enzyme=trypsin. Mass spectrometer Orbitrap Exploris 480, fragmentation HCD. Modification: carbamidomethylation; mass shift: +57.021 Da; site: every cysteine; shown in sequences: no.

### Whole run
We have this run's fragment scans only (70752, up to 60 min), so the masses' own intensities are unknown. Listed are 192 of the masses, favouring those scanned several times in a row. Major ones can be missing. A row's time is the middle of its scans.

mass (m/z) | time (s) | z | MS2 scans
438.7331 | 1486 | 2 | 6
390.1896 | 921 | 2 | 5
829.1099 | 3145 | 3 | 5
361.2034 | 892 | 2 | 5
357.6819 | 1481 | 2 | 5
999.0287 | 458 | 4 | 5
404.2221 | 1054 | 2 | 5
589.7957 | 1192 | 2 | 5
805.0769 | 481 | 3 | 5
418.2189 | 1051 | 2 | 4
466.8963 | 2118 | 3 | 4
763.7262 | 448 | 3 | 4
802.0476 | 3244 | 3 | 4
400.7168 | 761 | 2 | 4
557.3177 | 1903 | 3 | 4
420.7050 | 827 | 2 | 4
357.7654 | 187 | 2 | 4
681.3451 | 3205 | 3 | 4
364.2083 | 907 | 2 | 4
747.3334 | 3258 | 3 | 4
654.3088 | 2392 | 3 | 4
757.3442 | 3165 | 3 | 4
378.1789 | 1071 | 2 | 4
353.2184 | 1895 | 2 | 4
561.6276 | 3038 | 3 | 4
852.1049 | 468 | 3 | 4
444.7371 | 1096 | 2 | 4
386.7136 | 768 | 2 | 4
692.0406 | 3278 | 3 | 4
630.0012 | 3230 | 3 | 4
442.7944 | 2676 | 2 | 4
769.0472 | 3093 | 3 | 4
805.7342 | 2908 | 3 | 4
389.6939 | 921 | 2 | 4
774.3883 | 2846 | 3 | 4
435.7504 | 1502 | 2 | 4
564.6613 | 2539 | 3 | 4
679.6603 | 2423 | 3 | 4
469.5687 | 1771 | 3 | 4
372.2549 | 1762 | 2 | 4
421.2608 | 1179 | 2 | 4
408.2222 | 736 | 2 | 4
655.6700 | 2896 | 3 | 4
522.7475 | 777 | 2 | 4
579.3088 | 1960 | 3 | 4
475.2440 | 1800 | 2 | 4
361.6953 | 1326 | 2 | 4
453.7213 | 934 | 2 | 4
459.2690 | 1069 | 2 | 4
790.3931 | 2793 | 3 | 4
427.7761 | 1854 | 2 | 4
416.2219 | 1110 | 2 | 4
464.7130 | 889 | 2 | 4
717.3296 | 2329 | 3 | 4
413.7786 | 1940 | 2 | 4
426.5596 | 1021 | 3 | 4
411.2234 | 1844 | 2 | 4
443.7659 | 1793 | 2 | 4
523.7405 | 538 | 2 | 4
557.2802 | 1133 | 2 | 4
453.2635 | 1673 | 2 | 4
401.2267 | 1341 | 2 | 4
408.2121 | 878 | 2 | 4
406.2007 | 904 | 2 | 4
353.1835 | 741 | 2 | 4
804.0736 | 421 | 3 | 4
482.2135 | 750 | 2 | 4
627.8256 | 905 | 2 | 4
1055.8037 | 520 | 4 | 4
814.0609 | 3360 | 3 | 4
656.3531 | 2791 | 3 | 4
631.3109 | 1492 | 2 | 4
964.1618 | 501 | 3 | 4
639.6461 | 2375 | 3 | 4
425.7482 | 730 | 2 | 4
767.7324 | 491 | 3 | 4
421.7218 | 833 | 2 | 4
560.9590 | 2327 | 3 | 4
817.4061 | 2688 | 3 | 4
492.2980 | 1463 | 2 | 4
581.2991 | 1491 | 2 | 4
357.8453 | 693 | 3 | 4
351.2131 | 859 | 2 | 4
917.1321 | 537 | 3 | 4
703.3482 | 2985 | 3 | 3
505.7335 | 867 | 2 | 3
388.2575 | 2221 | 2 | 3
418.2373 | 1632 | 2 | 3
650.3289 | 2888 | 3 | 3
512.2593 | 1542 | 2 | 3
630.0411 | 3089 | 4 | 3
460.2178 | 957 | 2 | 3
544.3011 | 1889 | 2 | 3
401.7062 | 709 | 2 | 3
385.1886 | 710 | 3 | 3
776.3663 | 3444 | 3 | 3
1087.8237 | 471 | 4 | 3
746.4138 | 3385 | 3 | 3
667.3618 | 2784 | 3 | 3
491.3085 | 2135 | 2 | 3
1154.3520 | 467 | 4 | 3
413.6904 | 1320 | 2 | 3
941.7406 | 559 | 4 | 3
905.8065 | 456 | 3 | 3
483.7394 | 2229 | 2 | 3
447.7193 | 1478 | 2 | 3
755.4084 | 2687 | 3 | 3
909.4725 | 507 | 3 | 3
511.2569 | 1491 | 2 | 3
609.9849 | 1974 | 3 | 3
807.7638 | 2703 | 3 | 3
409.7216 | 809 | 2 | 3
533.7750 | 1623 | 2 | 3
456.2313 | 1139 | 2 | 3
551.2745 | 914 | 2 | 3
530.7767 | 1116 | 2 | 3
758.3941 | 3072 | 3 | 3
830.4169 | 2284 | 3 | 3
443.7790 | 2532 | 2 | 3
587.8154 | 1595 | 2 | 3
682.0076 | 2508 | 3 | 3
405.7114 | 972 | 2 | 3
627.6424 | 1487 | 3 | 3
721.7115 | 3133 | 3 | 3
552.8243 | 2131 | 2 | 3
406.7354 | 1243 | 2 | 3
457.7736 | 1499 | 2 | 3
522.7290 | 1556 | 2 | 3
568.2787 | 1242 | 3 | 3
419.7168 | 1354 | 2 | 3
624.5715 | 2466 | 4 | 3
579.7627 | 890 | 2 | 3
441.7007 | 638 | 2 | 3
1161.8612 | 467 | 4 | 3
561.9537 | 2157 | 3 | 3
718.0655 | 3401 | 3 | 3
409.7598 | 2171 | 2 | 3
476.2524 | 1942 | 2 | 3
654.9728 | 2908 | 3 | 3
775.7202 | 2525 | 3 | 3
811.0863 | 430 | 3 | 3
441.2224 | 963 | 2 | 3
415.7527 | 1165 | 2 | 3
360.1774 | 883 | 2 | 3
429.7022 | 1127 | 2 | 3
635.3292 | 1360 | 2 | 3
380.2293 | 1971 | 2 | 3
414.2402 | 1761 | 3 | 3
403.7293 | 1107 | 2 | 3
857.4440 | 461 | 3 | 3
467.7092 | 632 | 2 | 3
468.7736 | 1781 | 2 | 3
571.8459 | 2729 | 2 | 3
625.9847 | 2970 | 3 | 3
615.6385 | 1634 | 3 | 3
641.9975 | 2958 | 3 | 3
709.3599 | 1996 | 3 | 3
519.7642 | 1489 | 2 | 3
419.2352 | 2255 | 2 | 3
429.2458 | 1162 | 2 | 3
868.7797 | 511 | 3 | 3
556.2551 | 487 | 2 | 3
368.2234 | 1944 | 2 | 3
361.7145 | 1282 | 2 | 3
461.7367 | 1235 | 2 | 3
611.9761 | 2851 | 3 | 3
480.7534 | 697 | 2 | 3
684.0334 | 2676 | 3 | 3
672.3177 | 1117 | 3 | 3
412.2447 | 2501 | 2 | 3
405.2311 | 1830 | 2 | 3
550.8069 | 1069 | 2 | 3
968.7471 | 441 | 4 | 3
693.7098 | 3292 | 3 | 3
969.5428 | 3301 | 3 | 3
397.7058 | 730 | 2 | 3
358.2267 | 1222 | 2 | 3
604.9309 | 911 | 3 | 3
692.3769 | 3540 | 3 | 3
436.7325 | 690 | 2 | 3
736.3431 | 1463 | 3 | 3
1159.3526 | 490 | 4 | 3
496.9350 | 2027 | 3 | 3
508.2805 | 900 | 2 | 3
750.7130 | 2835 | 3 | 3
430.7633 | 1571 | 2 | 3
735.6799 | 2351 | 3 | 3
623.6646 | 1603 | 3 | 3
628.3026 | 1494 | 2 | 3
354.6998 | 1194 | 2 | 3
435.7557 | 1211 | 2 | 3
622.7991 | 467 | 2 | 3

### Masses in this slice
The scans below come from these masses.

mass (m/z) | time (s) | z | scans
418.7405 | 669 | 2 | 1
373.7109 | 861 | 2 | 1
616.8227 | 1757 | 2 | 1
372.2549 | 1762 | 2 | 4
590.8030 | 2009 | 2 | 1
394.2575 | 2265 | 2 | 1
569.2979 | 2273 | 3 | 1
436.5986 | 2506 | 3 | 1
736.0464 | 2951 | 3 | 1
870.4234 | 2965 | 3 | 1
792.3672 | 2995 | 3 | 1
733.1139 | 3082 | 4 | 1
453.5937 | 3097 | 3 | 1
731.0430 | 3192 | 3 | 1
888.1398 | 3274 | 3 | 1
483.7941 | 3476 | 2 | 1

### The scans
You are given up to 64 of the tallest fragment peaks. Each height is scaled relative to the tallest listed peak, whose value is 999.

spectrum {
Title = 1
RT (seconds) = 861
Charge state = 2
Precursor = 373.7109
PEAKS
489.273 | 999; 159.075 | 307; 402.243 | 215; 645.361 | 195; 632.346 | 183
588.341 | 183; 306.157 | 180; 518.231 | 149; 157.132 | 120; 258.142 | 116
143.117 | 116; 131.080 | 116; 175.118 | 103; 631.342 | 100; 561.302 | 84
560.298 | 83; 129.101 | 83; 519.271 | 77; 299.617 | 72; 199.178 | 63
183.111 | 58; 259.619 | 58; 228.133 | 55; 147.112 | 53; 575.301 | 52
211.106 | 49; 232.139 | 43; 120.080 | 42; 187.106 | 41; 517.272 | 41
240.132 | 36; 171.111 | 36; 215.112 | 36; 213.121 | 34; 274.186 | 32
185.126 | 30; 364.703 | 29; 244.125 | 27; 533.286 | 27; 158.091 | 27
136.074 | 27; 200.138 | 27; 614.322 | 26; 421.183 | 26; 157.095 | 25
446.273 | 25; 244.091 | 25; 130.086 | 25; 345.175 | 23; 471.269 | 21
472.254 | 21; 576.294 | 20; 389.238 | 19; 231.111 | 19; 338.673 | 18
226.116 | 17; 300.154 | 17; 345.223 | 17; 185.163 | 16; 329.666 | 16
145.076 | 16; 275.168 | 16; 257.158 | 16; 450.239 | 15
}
Assigned peaks: 175.118 (y1), 232.139 (y2), 345.223 (y3), 402.243 (y4), 489.273 (y5), 588.341 (y6), 645.361 (y7), 159.075 (b2), 258.142 (b3), 345.175 (b4), 158.091 (y1-NH3), 215.112 (y2-NH3), 240.132 (b3-H2O), 131.080 (a2), 364.703 (parent-H2O^2+), 129.101 (internal-GV-CO), 143.117 (internal-GI-CO), 157.095 (internal-GV), 171.111 (internal-GI), 187.106 (internal-VS), 226.116 (internal-GVS-H2O), 228.133 (internal-GIG), 244.125 (internal-GVS)
ID: TGVSGIGR (confident)

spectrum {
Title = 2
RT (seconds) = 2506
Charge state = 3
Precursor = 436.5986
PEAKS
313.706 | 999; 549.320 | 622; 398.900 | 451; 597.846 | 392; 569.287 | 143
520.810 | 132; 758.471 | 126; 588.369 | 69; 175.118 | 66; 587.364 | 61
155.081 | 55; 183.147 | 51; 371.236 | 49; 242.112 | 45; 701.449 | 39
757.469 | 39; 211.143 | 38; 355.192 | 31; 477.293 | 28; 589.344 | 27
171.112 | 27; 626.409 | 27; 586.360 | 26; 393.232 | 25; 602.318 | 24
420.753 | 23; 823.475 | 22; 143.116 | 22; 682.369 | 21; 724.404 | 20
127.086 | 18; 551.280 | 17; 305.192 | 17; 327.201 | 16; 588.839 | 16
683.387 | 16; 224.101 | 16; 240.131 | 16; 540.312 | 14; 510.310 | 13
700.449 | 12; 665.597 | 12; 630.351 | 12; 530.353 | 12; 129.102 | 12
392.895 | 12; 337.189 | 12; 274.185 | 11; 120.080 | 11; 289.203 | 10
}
Assigned peaks: 175.118 (y1), 274.185 (y2), 371.236 (y3), 626.409 (y5), 313.706 (y5^2+), 420.753 (y7^2+), 477.293 (y8^2+), 520.810 (y9^2+), 549.320 (y10^2+), 597.846 (y11^2+), 398.900 (y11^3+), 211.143 (b2), 355.192 (b4), 682.369 (b7), 510.310 (y4-NH3), 305.192 (y5-NH3^2+), 724.404 (y6-NH3), 823.475 (y7-NH3), 540.312 (y10-H2O^2+), 588.839 (y11-H2O^2+), 183.147 (a2), 327.201 (a4), 127.086 (internal-PG-CO), 155.081 (internal-PG), 224.101 (internal-PGS-H2O), 242.112 (internal-PGS), 569.287 (internal-PGSLVD)
ID: LPGSLVDVRPVR (confident)

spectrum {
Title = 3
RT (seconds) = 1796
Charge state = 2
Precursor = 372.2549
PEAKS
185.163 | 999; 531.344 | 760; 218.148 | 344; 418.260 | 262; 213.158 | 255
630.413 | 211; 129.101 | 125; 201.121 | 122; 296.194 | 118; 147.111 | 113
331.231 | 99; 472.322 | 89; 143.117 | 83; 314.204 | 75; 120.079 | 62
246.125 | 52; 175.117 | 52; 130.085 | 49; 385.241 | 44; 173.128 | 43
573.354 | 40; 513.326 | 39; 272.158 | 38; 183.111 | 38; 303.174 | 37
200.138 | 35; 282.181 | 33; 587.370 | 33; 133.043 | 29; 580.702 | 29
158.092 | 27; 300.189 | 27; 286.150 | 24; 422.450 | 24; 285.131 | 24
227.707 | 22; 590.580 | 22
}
Assigned peaks: none made
ID: no peptide assigned

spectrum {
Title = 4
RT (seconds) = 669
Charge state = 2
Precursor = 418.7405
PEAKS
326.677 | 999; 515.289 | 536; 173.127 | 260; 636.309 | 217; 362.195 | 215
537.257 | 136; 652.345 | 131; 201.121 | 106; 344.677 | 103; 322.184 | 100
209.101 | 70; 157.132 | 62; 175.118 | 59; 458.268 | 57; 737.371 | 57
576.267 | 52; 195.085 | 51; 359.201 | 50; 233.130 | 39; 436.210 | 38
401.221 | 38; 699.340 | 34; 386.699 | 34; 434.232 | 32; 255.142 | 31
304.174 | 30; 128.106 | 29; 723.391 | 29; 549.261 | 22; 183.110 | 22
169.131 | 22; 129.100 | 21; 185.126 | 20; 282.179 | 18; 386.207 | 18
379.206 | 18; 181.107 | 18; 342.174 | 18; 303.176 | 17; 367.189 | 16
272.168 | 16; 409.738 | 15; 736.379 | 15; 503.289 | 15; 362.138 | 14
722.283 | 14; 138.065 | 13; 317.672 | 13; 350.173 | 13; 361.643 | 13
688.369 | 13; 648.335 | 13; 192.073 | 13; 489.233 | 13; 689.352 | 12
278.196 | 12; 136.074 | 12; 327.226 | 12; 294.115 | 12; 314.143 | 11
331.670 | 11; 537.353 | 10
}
Assigned peaks: 175.118 (y1), 272.168 (y2), 359.201 (y3), 458.268 (y4), 515.289 (y5), 652.345 (y6), 326.677 (y6^2+), 723.391 (y7), 362.195 (y7^2+), 185.126 (b2), 322.184 (b3), 379.206 (b4), 255.142 (y2-NH3), 342.174 (y3-NH3), 317.672 (y6-H2O^2+), 304.174 (b3-H2O), 157.132 (a2), 409.738 (parent-H2O^2+), 181.107 (internal-AH-CO), 195.085 (internal-HG), 209.101 (internal-AH)
ID: LAHGVSPR (confident)

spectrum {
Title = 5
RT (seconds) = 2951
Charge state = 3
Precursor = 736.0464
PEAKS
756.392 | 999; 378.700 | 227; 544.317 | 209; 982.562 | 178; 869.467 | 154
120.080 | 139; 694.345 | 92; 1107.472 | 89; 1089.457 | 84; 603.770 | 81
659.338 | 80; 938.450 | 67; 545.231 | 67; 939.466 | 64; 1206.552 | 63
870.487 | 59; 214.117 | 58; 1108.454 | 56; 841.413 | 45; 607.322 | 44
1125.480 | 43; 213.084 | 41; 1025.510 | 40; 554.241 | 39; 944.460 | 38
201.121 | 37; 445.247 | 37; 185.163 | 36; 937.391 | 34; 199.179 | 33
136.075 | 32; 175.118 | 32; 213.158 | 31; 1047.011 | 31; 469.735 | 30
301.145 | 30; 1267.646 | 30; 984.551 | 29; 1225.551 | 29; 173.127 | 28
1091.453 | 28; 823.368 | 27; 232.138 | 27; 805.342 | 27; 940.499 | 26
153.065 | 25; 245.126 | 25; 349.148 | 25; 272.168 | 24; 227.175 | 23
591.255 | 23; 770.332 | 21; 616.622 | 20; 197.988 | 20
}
Assigned peaks: 175.118 (y1), 232.138 (y2), 445.247 (y4), 544.317 (y5), 659.338 (y6), 756.392 (y7), 378.700 (y7^2+), 869.467 (y8), 982.562 (y9), 214.117 (b2), 301.145 (b3), 937.391 (b8), 1125.480 (b10), 805.342 (b7-NH3), 1107.472 (b10-H2O), 1108.454 (b10-NH3), 1206.552 (b11-H2O), 173.127 (internal-TV-CO), 185.163 (internal-VL-CO), 199.179 (internal-LL-CO), 201.121 (internal-TV), 213.084 (internal-PD), 213.158 (internal-VL), 227.175 (internal-LL), 349.148 (internal-NSF), 120.080 (imm F)
ID: VNSFCTIDSTVLLPDVNVGR (confident)

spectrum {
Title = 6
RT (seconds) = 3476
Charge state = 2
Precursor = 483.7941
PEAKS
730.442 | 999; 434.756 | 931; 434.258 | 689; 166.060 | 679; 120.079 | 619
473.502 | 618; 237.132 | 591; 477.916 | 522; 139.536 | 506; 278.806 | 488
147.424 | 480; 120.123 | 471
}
Assigned peaks: none made
ID: unknown

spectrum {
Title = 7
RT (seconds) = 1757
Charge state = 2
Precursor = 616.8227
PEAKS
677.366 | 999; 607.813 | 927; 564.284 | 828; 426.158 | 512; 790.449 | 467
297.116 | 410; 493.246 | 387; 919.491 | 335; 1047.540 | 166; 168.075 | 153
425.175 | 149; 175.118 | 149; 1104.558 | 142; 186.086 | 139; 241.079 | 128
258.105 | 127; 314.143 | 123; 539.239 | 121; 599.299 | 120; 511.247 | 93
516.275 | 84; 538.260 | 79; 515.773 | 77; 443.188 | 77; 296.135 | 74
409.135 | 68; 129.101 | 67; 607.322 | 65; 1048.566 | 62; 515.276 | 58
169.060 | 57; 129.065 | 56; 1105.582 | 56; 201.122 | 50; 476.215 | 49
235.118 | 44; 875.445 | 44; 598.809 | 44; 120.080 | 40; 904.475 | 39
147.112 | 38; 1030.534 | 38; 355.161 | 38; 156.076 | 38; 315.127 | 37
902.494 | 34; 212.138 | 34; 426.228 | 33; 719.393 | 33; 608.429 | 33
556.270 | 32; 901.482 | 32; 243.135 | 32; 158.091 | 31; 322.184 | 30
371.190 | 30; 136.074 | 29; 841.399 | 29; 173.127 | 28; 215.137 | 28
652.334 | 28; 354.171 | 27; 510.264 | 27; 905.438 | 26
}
Assigned peaks: 175.118 (y1), 322.184 (y2), 493.246 (y4), 564.284 (y5), 677.366 (y6), 790.449 (y7), 919.491 (y8), 1047.540 (y9), 1104.558 (y10), 186.086 (b2), 314.143 (b3), 443.188 (b4), 556.270 (b5), 476.215 (y4-NH3), 901.482 (y8-H2O), 515.276 (y9-H2O^2+), 168.075 (b2-H2O), 169.060 (b2-NH3), 296.135 (b3-H2O), 297.116 (b3-NH3), 425.175 (b4-H2O), 426.158 (b4-NH3), 538.260 (b5-H2O), 539.239 (b5-NH3), 158.091 (a2), 607.813 (parent-H2O^2+), 129.065 (internal-AG), 258.105 (internal-QE), 315.127 (internal-GQE), 371.190 (internal-QEI), 120.080 (imm F)
ID: QGQEIIAGNFR (confident)

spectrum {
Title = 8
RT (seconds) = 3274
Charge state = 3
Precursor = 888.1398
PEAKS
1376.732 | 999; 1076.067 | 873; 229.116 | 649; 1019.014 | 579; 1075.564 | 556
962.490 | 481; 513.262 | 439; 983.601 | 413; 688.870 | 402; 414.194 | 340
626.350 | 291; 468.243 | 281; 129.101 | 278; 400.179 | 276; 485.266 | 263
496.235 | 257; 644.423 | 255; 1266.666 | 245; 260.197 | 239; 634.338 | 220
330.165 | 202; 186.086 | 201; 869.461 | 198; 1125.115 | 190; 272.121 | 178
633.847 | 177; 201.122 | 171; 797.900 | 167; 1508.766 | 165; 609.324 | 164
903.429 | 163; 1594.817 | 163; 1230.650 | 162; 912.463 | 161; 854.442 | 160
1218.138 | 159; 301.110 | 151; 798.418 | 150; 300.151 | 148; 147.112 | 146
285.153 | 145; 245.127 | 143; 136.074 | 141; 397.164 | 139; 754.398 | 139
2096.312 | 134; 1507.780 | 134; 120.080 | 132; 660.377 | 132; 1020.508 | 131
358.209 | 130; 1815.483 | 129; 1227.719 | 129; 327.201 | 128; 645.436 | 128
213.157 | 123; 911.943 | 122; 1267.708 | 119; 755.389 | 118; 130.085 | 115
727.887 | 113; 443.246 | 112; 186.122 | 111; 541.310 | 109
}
Assigned peaks: 147.112 (y1), 260.197 (y2), 644.423 (y6), 1376.732 (y13), 688.870 (y13^2+), 1507.780 (y14), 754.398 (y14^2+), 1594.817 (y15), 797.900 (y15^2+), 854.442 (y16^2+), 911.943 (y17^2+), 962.490 (y18^2+), 1019.014 (y19^2+), 1075.564 (y20^2+), 1125.115 (y21^2+), 229.116 (b2), 300.151 (b3), 414.194 (b4), 513.262 (b5), 626.350 (b6), 129.101 (y1-H2O), 130.085 (y1-NH3), 903.429 (y17-NH3^2+), 1266.666 (y24-NH3^2+), 397.164 (b4-NH3), 496.235 (b5-NH3), 609.324 (b6-NH3), 201.122 (a2), 485.266 (a5), 186.086 (internal-AN), 213.157 (internal-VL), 285.153 (internal-ANV), 301.110 (internal-DAN), 327.201 (internal-NVL), 330.165 (internal-ITD), 400.179 (internal-DANV), 443.246 (internal-LITD), 136.074 (imm Y), 1076.067 (y20^2+ isotope)
ID: LDANVLITDLSMPGDKYGDGITLIK (confident)

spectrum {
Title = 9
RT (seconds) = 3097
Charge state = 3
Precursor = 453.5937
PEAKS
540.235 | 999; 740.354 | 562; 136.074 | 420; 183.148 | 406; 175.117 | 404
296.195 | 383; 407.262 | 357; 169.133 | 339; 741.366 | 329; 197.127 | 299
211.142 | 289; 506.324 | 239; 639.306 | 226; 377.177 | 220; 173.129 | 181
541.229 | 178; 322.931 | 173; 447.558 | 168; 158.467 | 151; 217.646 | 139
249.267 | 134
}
Assigned peaks: 175.117 (y1), 377.177 (y3), 540.235 (y4), 639.306 (y5), 740.354 (y6), 211.142 (b2), 407.262 (b4), 506.324 (b5), 183.148 (a2), 169.133 (internal-PV-CO), 197.127 (internal-PV), 296.195 (internal-PVV), 136.074 (imm Y)
ID: PIPVVITVYSDR (confident)

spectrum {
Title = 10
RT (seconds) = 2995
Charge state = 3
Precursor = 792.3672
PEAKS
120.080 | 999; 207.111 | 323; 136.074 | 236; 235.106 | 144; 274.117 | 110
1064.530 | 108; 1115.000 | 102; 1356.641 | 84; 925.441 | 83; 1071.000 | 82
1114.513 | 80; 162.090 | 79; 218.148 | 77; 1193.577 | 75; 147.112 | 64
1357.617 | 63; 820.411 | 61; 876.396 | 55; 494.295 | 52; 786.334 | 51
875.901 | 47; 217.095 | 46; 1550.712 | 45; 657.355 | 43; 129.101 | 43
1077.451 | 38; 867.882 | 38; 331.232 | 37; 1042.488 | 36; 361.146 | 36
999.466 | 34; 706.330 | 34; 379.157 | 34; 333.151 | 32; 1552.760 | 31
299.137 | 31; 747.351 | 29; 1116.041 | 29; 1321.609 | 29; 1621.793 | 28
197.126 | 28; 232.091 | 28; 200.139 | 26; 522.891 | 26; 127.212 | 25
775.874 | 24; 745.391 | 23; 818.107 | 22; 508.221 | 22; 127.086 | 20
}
Assigned peaks: 147.112 (y1), 218.148 (y2), 331.232 (y3), 494.295 (y4), 657.355 (y5), 820.411 (y6), 1064.530 (y8), 1193.577 (y9), 1356.641 (y10), 747.351 (y11^2+), 1550.712 (y12), 875.901 (y14^2+), 925.441 (y15^2+), 1042.488 (y17^2+), 1071.000 (y18^2+), 1114.513 (y19^2+), 235.106 (b2), 379.157 (b4), 1115.000 (b19^2+), 129.101 (y1-H2O), 200.139 (y2-H2O), 217.095 (b2-H2O), 274.117 (b3-H2O), 361.146 (b4-H2O), 508.221 (b5-H2O), 207.111 (a2), 232.091 (internal-SGS), 120.080 (imm F), 136.074 (imm Y), 876.396 (y14^2+ isotope)
ID: FSGSFVEAGHYEPFYYYIAK (fairly confident)

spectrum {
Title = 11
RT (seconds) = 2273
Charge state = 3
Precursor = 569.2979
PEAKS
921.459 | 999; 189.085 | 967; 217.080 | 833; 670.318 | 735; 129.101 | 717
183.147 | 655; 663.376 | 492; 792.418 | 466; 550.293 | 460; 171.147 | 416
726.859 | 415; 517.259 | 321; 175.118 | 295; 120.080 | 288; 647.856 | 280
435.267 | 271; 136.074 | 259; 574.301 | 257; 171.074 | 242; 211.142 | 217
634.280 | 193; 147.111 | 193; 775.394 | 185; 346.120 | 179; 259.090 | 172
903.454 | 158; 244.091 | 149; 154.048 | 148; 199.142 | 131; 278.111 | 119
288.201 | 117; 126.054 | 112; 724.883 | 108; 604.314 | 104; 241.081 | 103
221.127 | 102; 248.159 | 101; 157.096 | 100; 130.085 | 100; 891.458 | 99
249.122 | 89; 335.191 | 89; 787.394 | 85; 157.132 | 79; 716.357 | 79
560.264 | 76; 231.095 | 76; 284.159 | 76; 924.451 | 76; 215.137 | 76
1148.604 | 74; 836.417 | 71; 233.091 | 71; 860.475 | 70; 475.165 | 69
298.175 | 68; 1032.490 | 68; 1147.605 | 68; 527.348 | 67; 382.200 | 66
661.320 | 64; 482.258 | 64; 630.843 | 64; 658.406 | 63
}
Assigned peaks: 147.111 (y1), 248.159 (y2), 335.191 (y3), 482.258 (y4), 716.357 (y6), 787.394 (y7), 924.451 (y8), 670.318 (y13^2+), 726.859 (y14^2+), 775.394 (y15^2+), 517.259 (y15^3+), 157.096 (b2), 130.085 (y1-NH3), 661.320 (y13-H2O^2+), 129.101 (a2), 120.080 (imm F), 136.074 (imm Y)
ID: GVPLGFGGPHAAYFSTK (confident)

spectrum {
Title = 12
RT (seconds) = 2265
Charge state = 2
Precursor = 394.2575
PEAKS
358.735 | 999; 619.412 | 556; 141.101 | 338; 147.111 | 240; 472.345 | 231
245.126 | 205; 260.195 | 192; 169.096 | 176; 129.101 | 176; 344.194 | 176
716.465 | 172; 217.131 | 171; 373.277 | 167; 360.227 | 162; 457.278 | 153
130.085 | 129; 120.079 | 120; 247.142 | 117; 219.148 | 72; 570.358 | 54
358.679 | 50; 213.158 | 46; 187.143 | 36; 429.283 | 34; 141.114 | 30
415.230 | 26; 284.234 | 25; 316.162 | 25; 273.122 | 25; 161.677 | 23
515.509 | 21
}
Assigned peaks: 147.111 (y1), 260.195 (y2), 373.277 (y3), 472.345 (y4), 619.412 (y5), 716.465 (y6), 358.735 (y6^2+), 169.096 (b2), 316.162 (b3), 415.230 (b4), 129.101 (y1-H2O), 130.085 (y1-NH3), 141.101 (a2), 213.158 (internal-VL), 217.131 (internal-PF-CO), 219.148 (internal-FV-CO), 245.126 (internal-PF), 247.142 (internal-FV), 344.194 (internal-PFV), 360.227 (internal-FVL), 457.278 (internal-PFVL), 570.358 (internal-PFVLL), 120.079 (imm F)
ID: APFVLLK (fairly confident)

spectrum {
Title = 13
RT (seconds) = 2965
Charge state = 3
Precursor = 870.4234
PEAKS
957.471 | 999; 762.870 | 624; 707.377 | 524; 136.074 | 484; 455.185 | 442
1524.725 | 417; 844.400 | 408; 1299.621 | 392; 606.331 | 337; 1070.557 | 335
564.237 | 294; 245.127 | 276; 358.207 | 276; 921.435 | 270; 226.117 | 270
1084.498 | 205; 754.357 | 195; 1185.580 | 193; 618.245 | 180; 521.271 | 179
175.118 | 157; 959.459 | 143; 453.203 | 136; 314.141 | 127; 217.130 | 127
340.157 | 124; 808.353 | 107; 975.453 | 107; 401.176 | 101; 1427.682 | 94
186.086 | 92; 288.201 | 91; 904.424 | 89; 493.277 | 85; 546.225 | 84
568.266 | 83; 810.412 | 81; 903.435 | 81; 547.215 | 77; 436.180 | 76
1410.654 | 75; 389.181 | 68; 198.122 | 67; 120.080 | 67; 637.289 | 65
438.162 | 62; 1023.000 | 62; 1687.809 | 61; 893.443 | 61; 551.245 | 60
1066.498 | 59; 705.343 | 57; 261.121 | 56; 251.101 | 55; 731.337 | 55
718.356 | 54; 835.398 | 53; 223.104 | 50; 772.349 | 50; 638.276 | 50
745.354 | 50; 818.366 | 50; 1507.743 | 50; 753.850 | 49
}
Assigned peaks: 175.118 (y1), 288.201 (y2), 606.331 (y5), 707.377 (y6), 957.471 (y8), 1070.557 (y9), 1185.580 (y10), 1299.621 (y11), 1427.682 (y12), 1524.725 (y13), 762.870 (y13^2+), 1687.809 (y14), 844.400 (y14^2+), 1023.000 (y17^2+), 251.101 (b2), 436.180 (b4), 564.237 (b5), 808.353 (b7), 921.435 (b8), 1084.498 (b9), 1410.654 (y12-NH3), 705.343 (y12-H2O^2+), 754.357 (y13-NH3^2+), 835.398 (y14-H2O^2+), 546.225 (b5-H2O), 547.215 (b5-NH3), 903.435 (b8-H2O), 1066.498 (b9-H2O), 223.104 (a2), 893.443 (a8), 186.086 (internal-QG), 198.122 (internal-QP-CO), 217.130 (internal-PF-CO), 226.117 (internal-QP), 245.127 (internal-PF), 261.121 (internal-YP), 314.141 (internal-QGQ), 340.157 (internal-PQN), 358.207 (internal-PFI), 389.181 (internal-YPQ), 401.176 (internal-SQGQ), 455.185 (internal-PQND), 521.271 (internal-PFIY), 568.266 (internal-PQNDL), 120.080 (imm F), 136.074 (imm Y)
ID: YSQGQPFIYPQNDLSYTGNFLR picked at isotope +1 (confident)

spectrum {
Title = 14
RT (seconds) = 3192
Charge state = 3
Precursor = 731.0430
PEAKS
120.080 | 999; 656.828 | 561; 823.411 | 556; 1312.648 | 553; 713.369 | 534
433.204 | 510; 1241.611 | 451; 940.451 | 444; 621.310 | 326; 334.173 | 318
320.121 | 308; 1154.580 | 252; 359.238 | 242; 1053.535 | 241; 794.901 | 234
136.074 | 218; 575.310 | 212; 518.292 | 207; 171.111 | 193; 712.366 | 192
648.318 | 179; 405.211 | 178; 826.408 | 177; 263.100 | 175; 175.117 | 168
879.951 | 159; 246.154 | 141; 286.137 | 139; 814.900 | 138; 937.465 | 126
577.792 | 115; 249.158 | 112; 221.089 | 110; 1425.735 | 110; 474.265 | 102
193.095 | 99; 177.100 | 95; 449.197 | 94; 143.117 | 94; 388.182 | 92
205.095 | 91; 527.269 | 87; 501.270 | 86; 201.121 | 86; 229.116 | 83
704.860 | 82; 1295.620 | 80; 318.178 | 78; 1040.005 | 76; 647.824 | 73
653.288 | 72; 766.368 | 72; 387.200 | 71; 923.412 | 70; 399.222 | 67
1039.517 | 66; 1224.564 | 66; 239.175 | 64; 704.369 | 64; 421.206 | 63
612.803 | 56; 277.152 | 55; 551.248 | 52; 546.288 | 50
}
Assigned peaks: 175.117 (y1), 246.154 (y2), 359.238 (y3), 474.265 (y4), 575.310 (y5), 712.366 (y6), 826.408 (y7), 940.451 (y8), 1053.535 (y9), 527.269 (y9^2+), 1154.580 (y10), 577.792 (y10^2+), 1241.611 (y11), 621.310 (y11^2+), 1312.648 (y12), 656.828 (y12^2+), 1425.735 (y13), 713.369 (y13^2+), 794.901 (y14^2+), 823.411 (y15^2+), 879.951 (y16^2+), 937.465 (y17^2+), 1039.517 (y19^2+), 171.111 (b2), 318.178 (b3), 433.204 (b4), 546.288 (b5), 766.368 (b7), 612.803 (y11-NH3^2+), 1295.620 (y12-NH3), 647.824 (y12-H2O^2+), 648.318 (y12-NH3^2+), 704.369 (y13-H2O^2+), 704.860 (y13-NH3^2+), 814.900 (y15-NH3^2+), 143.117 (a2), 405.211 (a4), 518.292 (a5), 177.100 (internal-GF-CO), 193.095 (internal-GY-CO), 201.121 (internal-DL-CO), 205.095 (internal-GF), 221.089 (internal-GY), 229.116 (internal-DL), 249.158 (internal-YI-CO), 263.100 (internal-FD), 277.152 (internal-YI), 286.137 (internal-DLG), 320.121 (internal-GFD), 334.173 (internal-LGY), 449.197 (internal-DLGY), 120.080 (imm F), 136.074 (imm Y)
ID: LGFDLGYIASTLNNHTDIAR (confident)

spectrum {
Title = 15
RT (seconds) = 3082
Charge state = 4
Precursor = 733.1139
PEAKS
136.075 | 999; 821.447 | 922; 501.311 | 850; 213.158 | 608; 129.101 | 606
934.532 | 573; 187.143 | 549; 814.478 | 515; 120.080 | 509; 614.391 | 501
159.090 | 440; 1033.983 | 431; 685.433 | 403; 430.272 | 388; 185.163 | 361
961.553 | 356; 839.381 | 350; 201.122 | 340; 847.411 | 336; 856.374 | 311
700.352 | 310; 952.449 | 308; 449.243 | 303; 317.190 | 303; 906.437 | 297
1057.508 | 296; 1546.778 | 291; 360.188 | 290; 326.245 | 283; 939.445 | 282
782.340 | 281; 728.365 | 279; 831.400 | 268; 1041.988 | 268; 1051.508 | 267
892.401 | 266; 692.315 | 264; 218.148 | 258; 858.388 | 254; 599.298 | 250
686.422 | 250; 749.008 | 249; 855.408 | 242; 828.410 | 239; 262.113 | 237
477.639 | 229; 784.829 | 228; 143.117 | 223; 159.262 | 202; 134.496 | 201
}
Assigned peaks: 317.190 (y3), 430.272 (y4), 501.311 (y5), 614.391 (y6), 685.433 (y7), 814.478 (y8), 961.553 (y9), 700.352 (y12^2+), 831.400 (y14^2+), 939.445 (y25^3+), 449.243 (b4), 599.298 (b11^2+), 749.008 (b19^3+), 360.188 (b3-H2O), 187.143 (a2), 120.080 (imm F), 136.075 (imm Y), 159.090 (imm W)
ID: LTYAVGKDPDHAFDHDWFEAIALAAR (fairly confident)

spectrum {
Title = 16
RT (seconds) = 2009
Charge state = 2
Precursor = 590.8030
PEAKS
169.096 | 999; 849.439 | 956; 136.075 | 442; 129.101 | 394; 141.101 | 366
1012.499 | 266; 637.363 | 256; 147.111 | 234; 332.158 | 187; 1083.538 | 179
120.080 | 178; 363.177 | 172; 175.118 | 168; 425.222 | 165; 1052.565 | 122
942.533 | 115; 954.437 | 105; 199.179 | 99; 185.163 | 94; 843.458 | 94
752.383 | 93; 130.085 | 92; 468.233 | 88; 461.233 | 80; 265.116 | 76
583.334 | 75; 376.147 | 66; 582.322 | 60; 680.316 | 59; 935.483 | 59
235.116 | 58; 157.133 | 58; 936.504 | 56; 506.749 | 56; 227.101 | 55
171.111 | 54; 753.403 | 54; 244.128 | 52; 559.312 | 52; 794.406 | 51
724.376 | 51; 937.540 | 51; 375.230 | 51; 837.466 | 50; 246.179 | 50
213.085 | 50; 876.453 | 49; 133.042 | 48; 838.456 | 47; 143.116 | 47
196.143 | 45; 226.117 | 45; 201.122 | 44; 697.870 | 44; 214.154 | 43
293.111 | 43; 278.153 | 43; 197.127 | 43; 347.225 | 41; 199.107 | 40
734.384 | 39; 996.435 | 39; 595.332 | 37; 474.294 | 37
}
Assigned peaks: 175.118 (y1), 375.230 (y3), 474.294 (y4), 637.363 (y5), 752.383 (y6), 849.439 (y7), 425.222 (y7^2+), 1012.499 (y8), 506.749 (y8^2+), 1083.538 (y9), 169.096 (b2), 332.158 (b3), 734.384 (y6-H2O), 141.101 (a2), 201.122 (internal-SI), 213.085 (internal-PD), 376.147 (internal-YPD), 136.075 (imm Y)
ID: PAYPDYVSIR (confident)

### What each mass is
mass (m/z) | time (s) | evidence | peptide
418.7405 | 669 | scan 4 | LAHGVSPR
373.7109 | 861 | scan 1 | TGVSGIGR
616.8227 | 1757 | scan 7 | QGQEIIAGNFR
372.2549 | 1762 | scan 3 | unlabelled
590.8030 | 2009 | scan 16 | PAYPDYVSIR
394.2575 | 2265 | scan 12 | APFVLLK
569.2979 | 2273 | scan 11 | GVPLGFGGPHAAYFSTK
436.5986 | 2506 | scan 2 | LPGSLVDVRPVR
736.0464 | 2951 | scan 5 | VNSFCTIDSTVLLPDVNVGR
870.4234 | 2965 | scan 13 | YSQGQPFIYPQNDLSYTGNFLR picked at isotope +1
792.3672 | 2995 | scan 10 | FSGSFVEAGHYEPFYYYIAK
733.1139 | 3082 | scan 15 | LTYAVGKDPDHAFDHDWFEAIALAAR
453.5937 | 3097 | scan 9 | PIPVVITVYSDR
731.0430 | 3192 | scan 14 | LGFDLGYIASTLNNHTDIAR
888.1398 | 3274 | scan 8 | LDANVLITDLSMPGDKYGDGITLIK
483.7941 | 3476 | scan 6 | unlabelled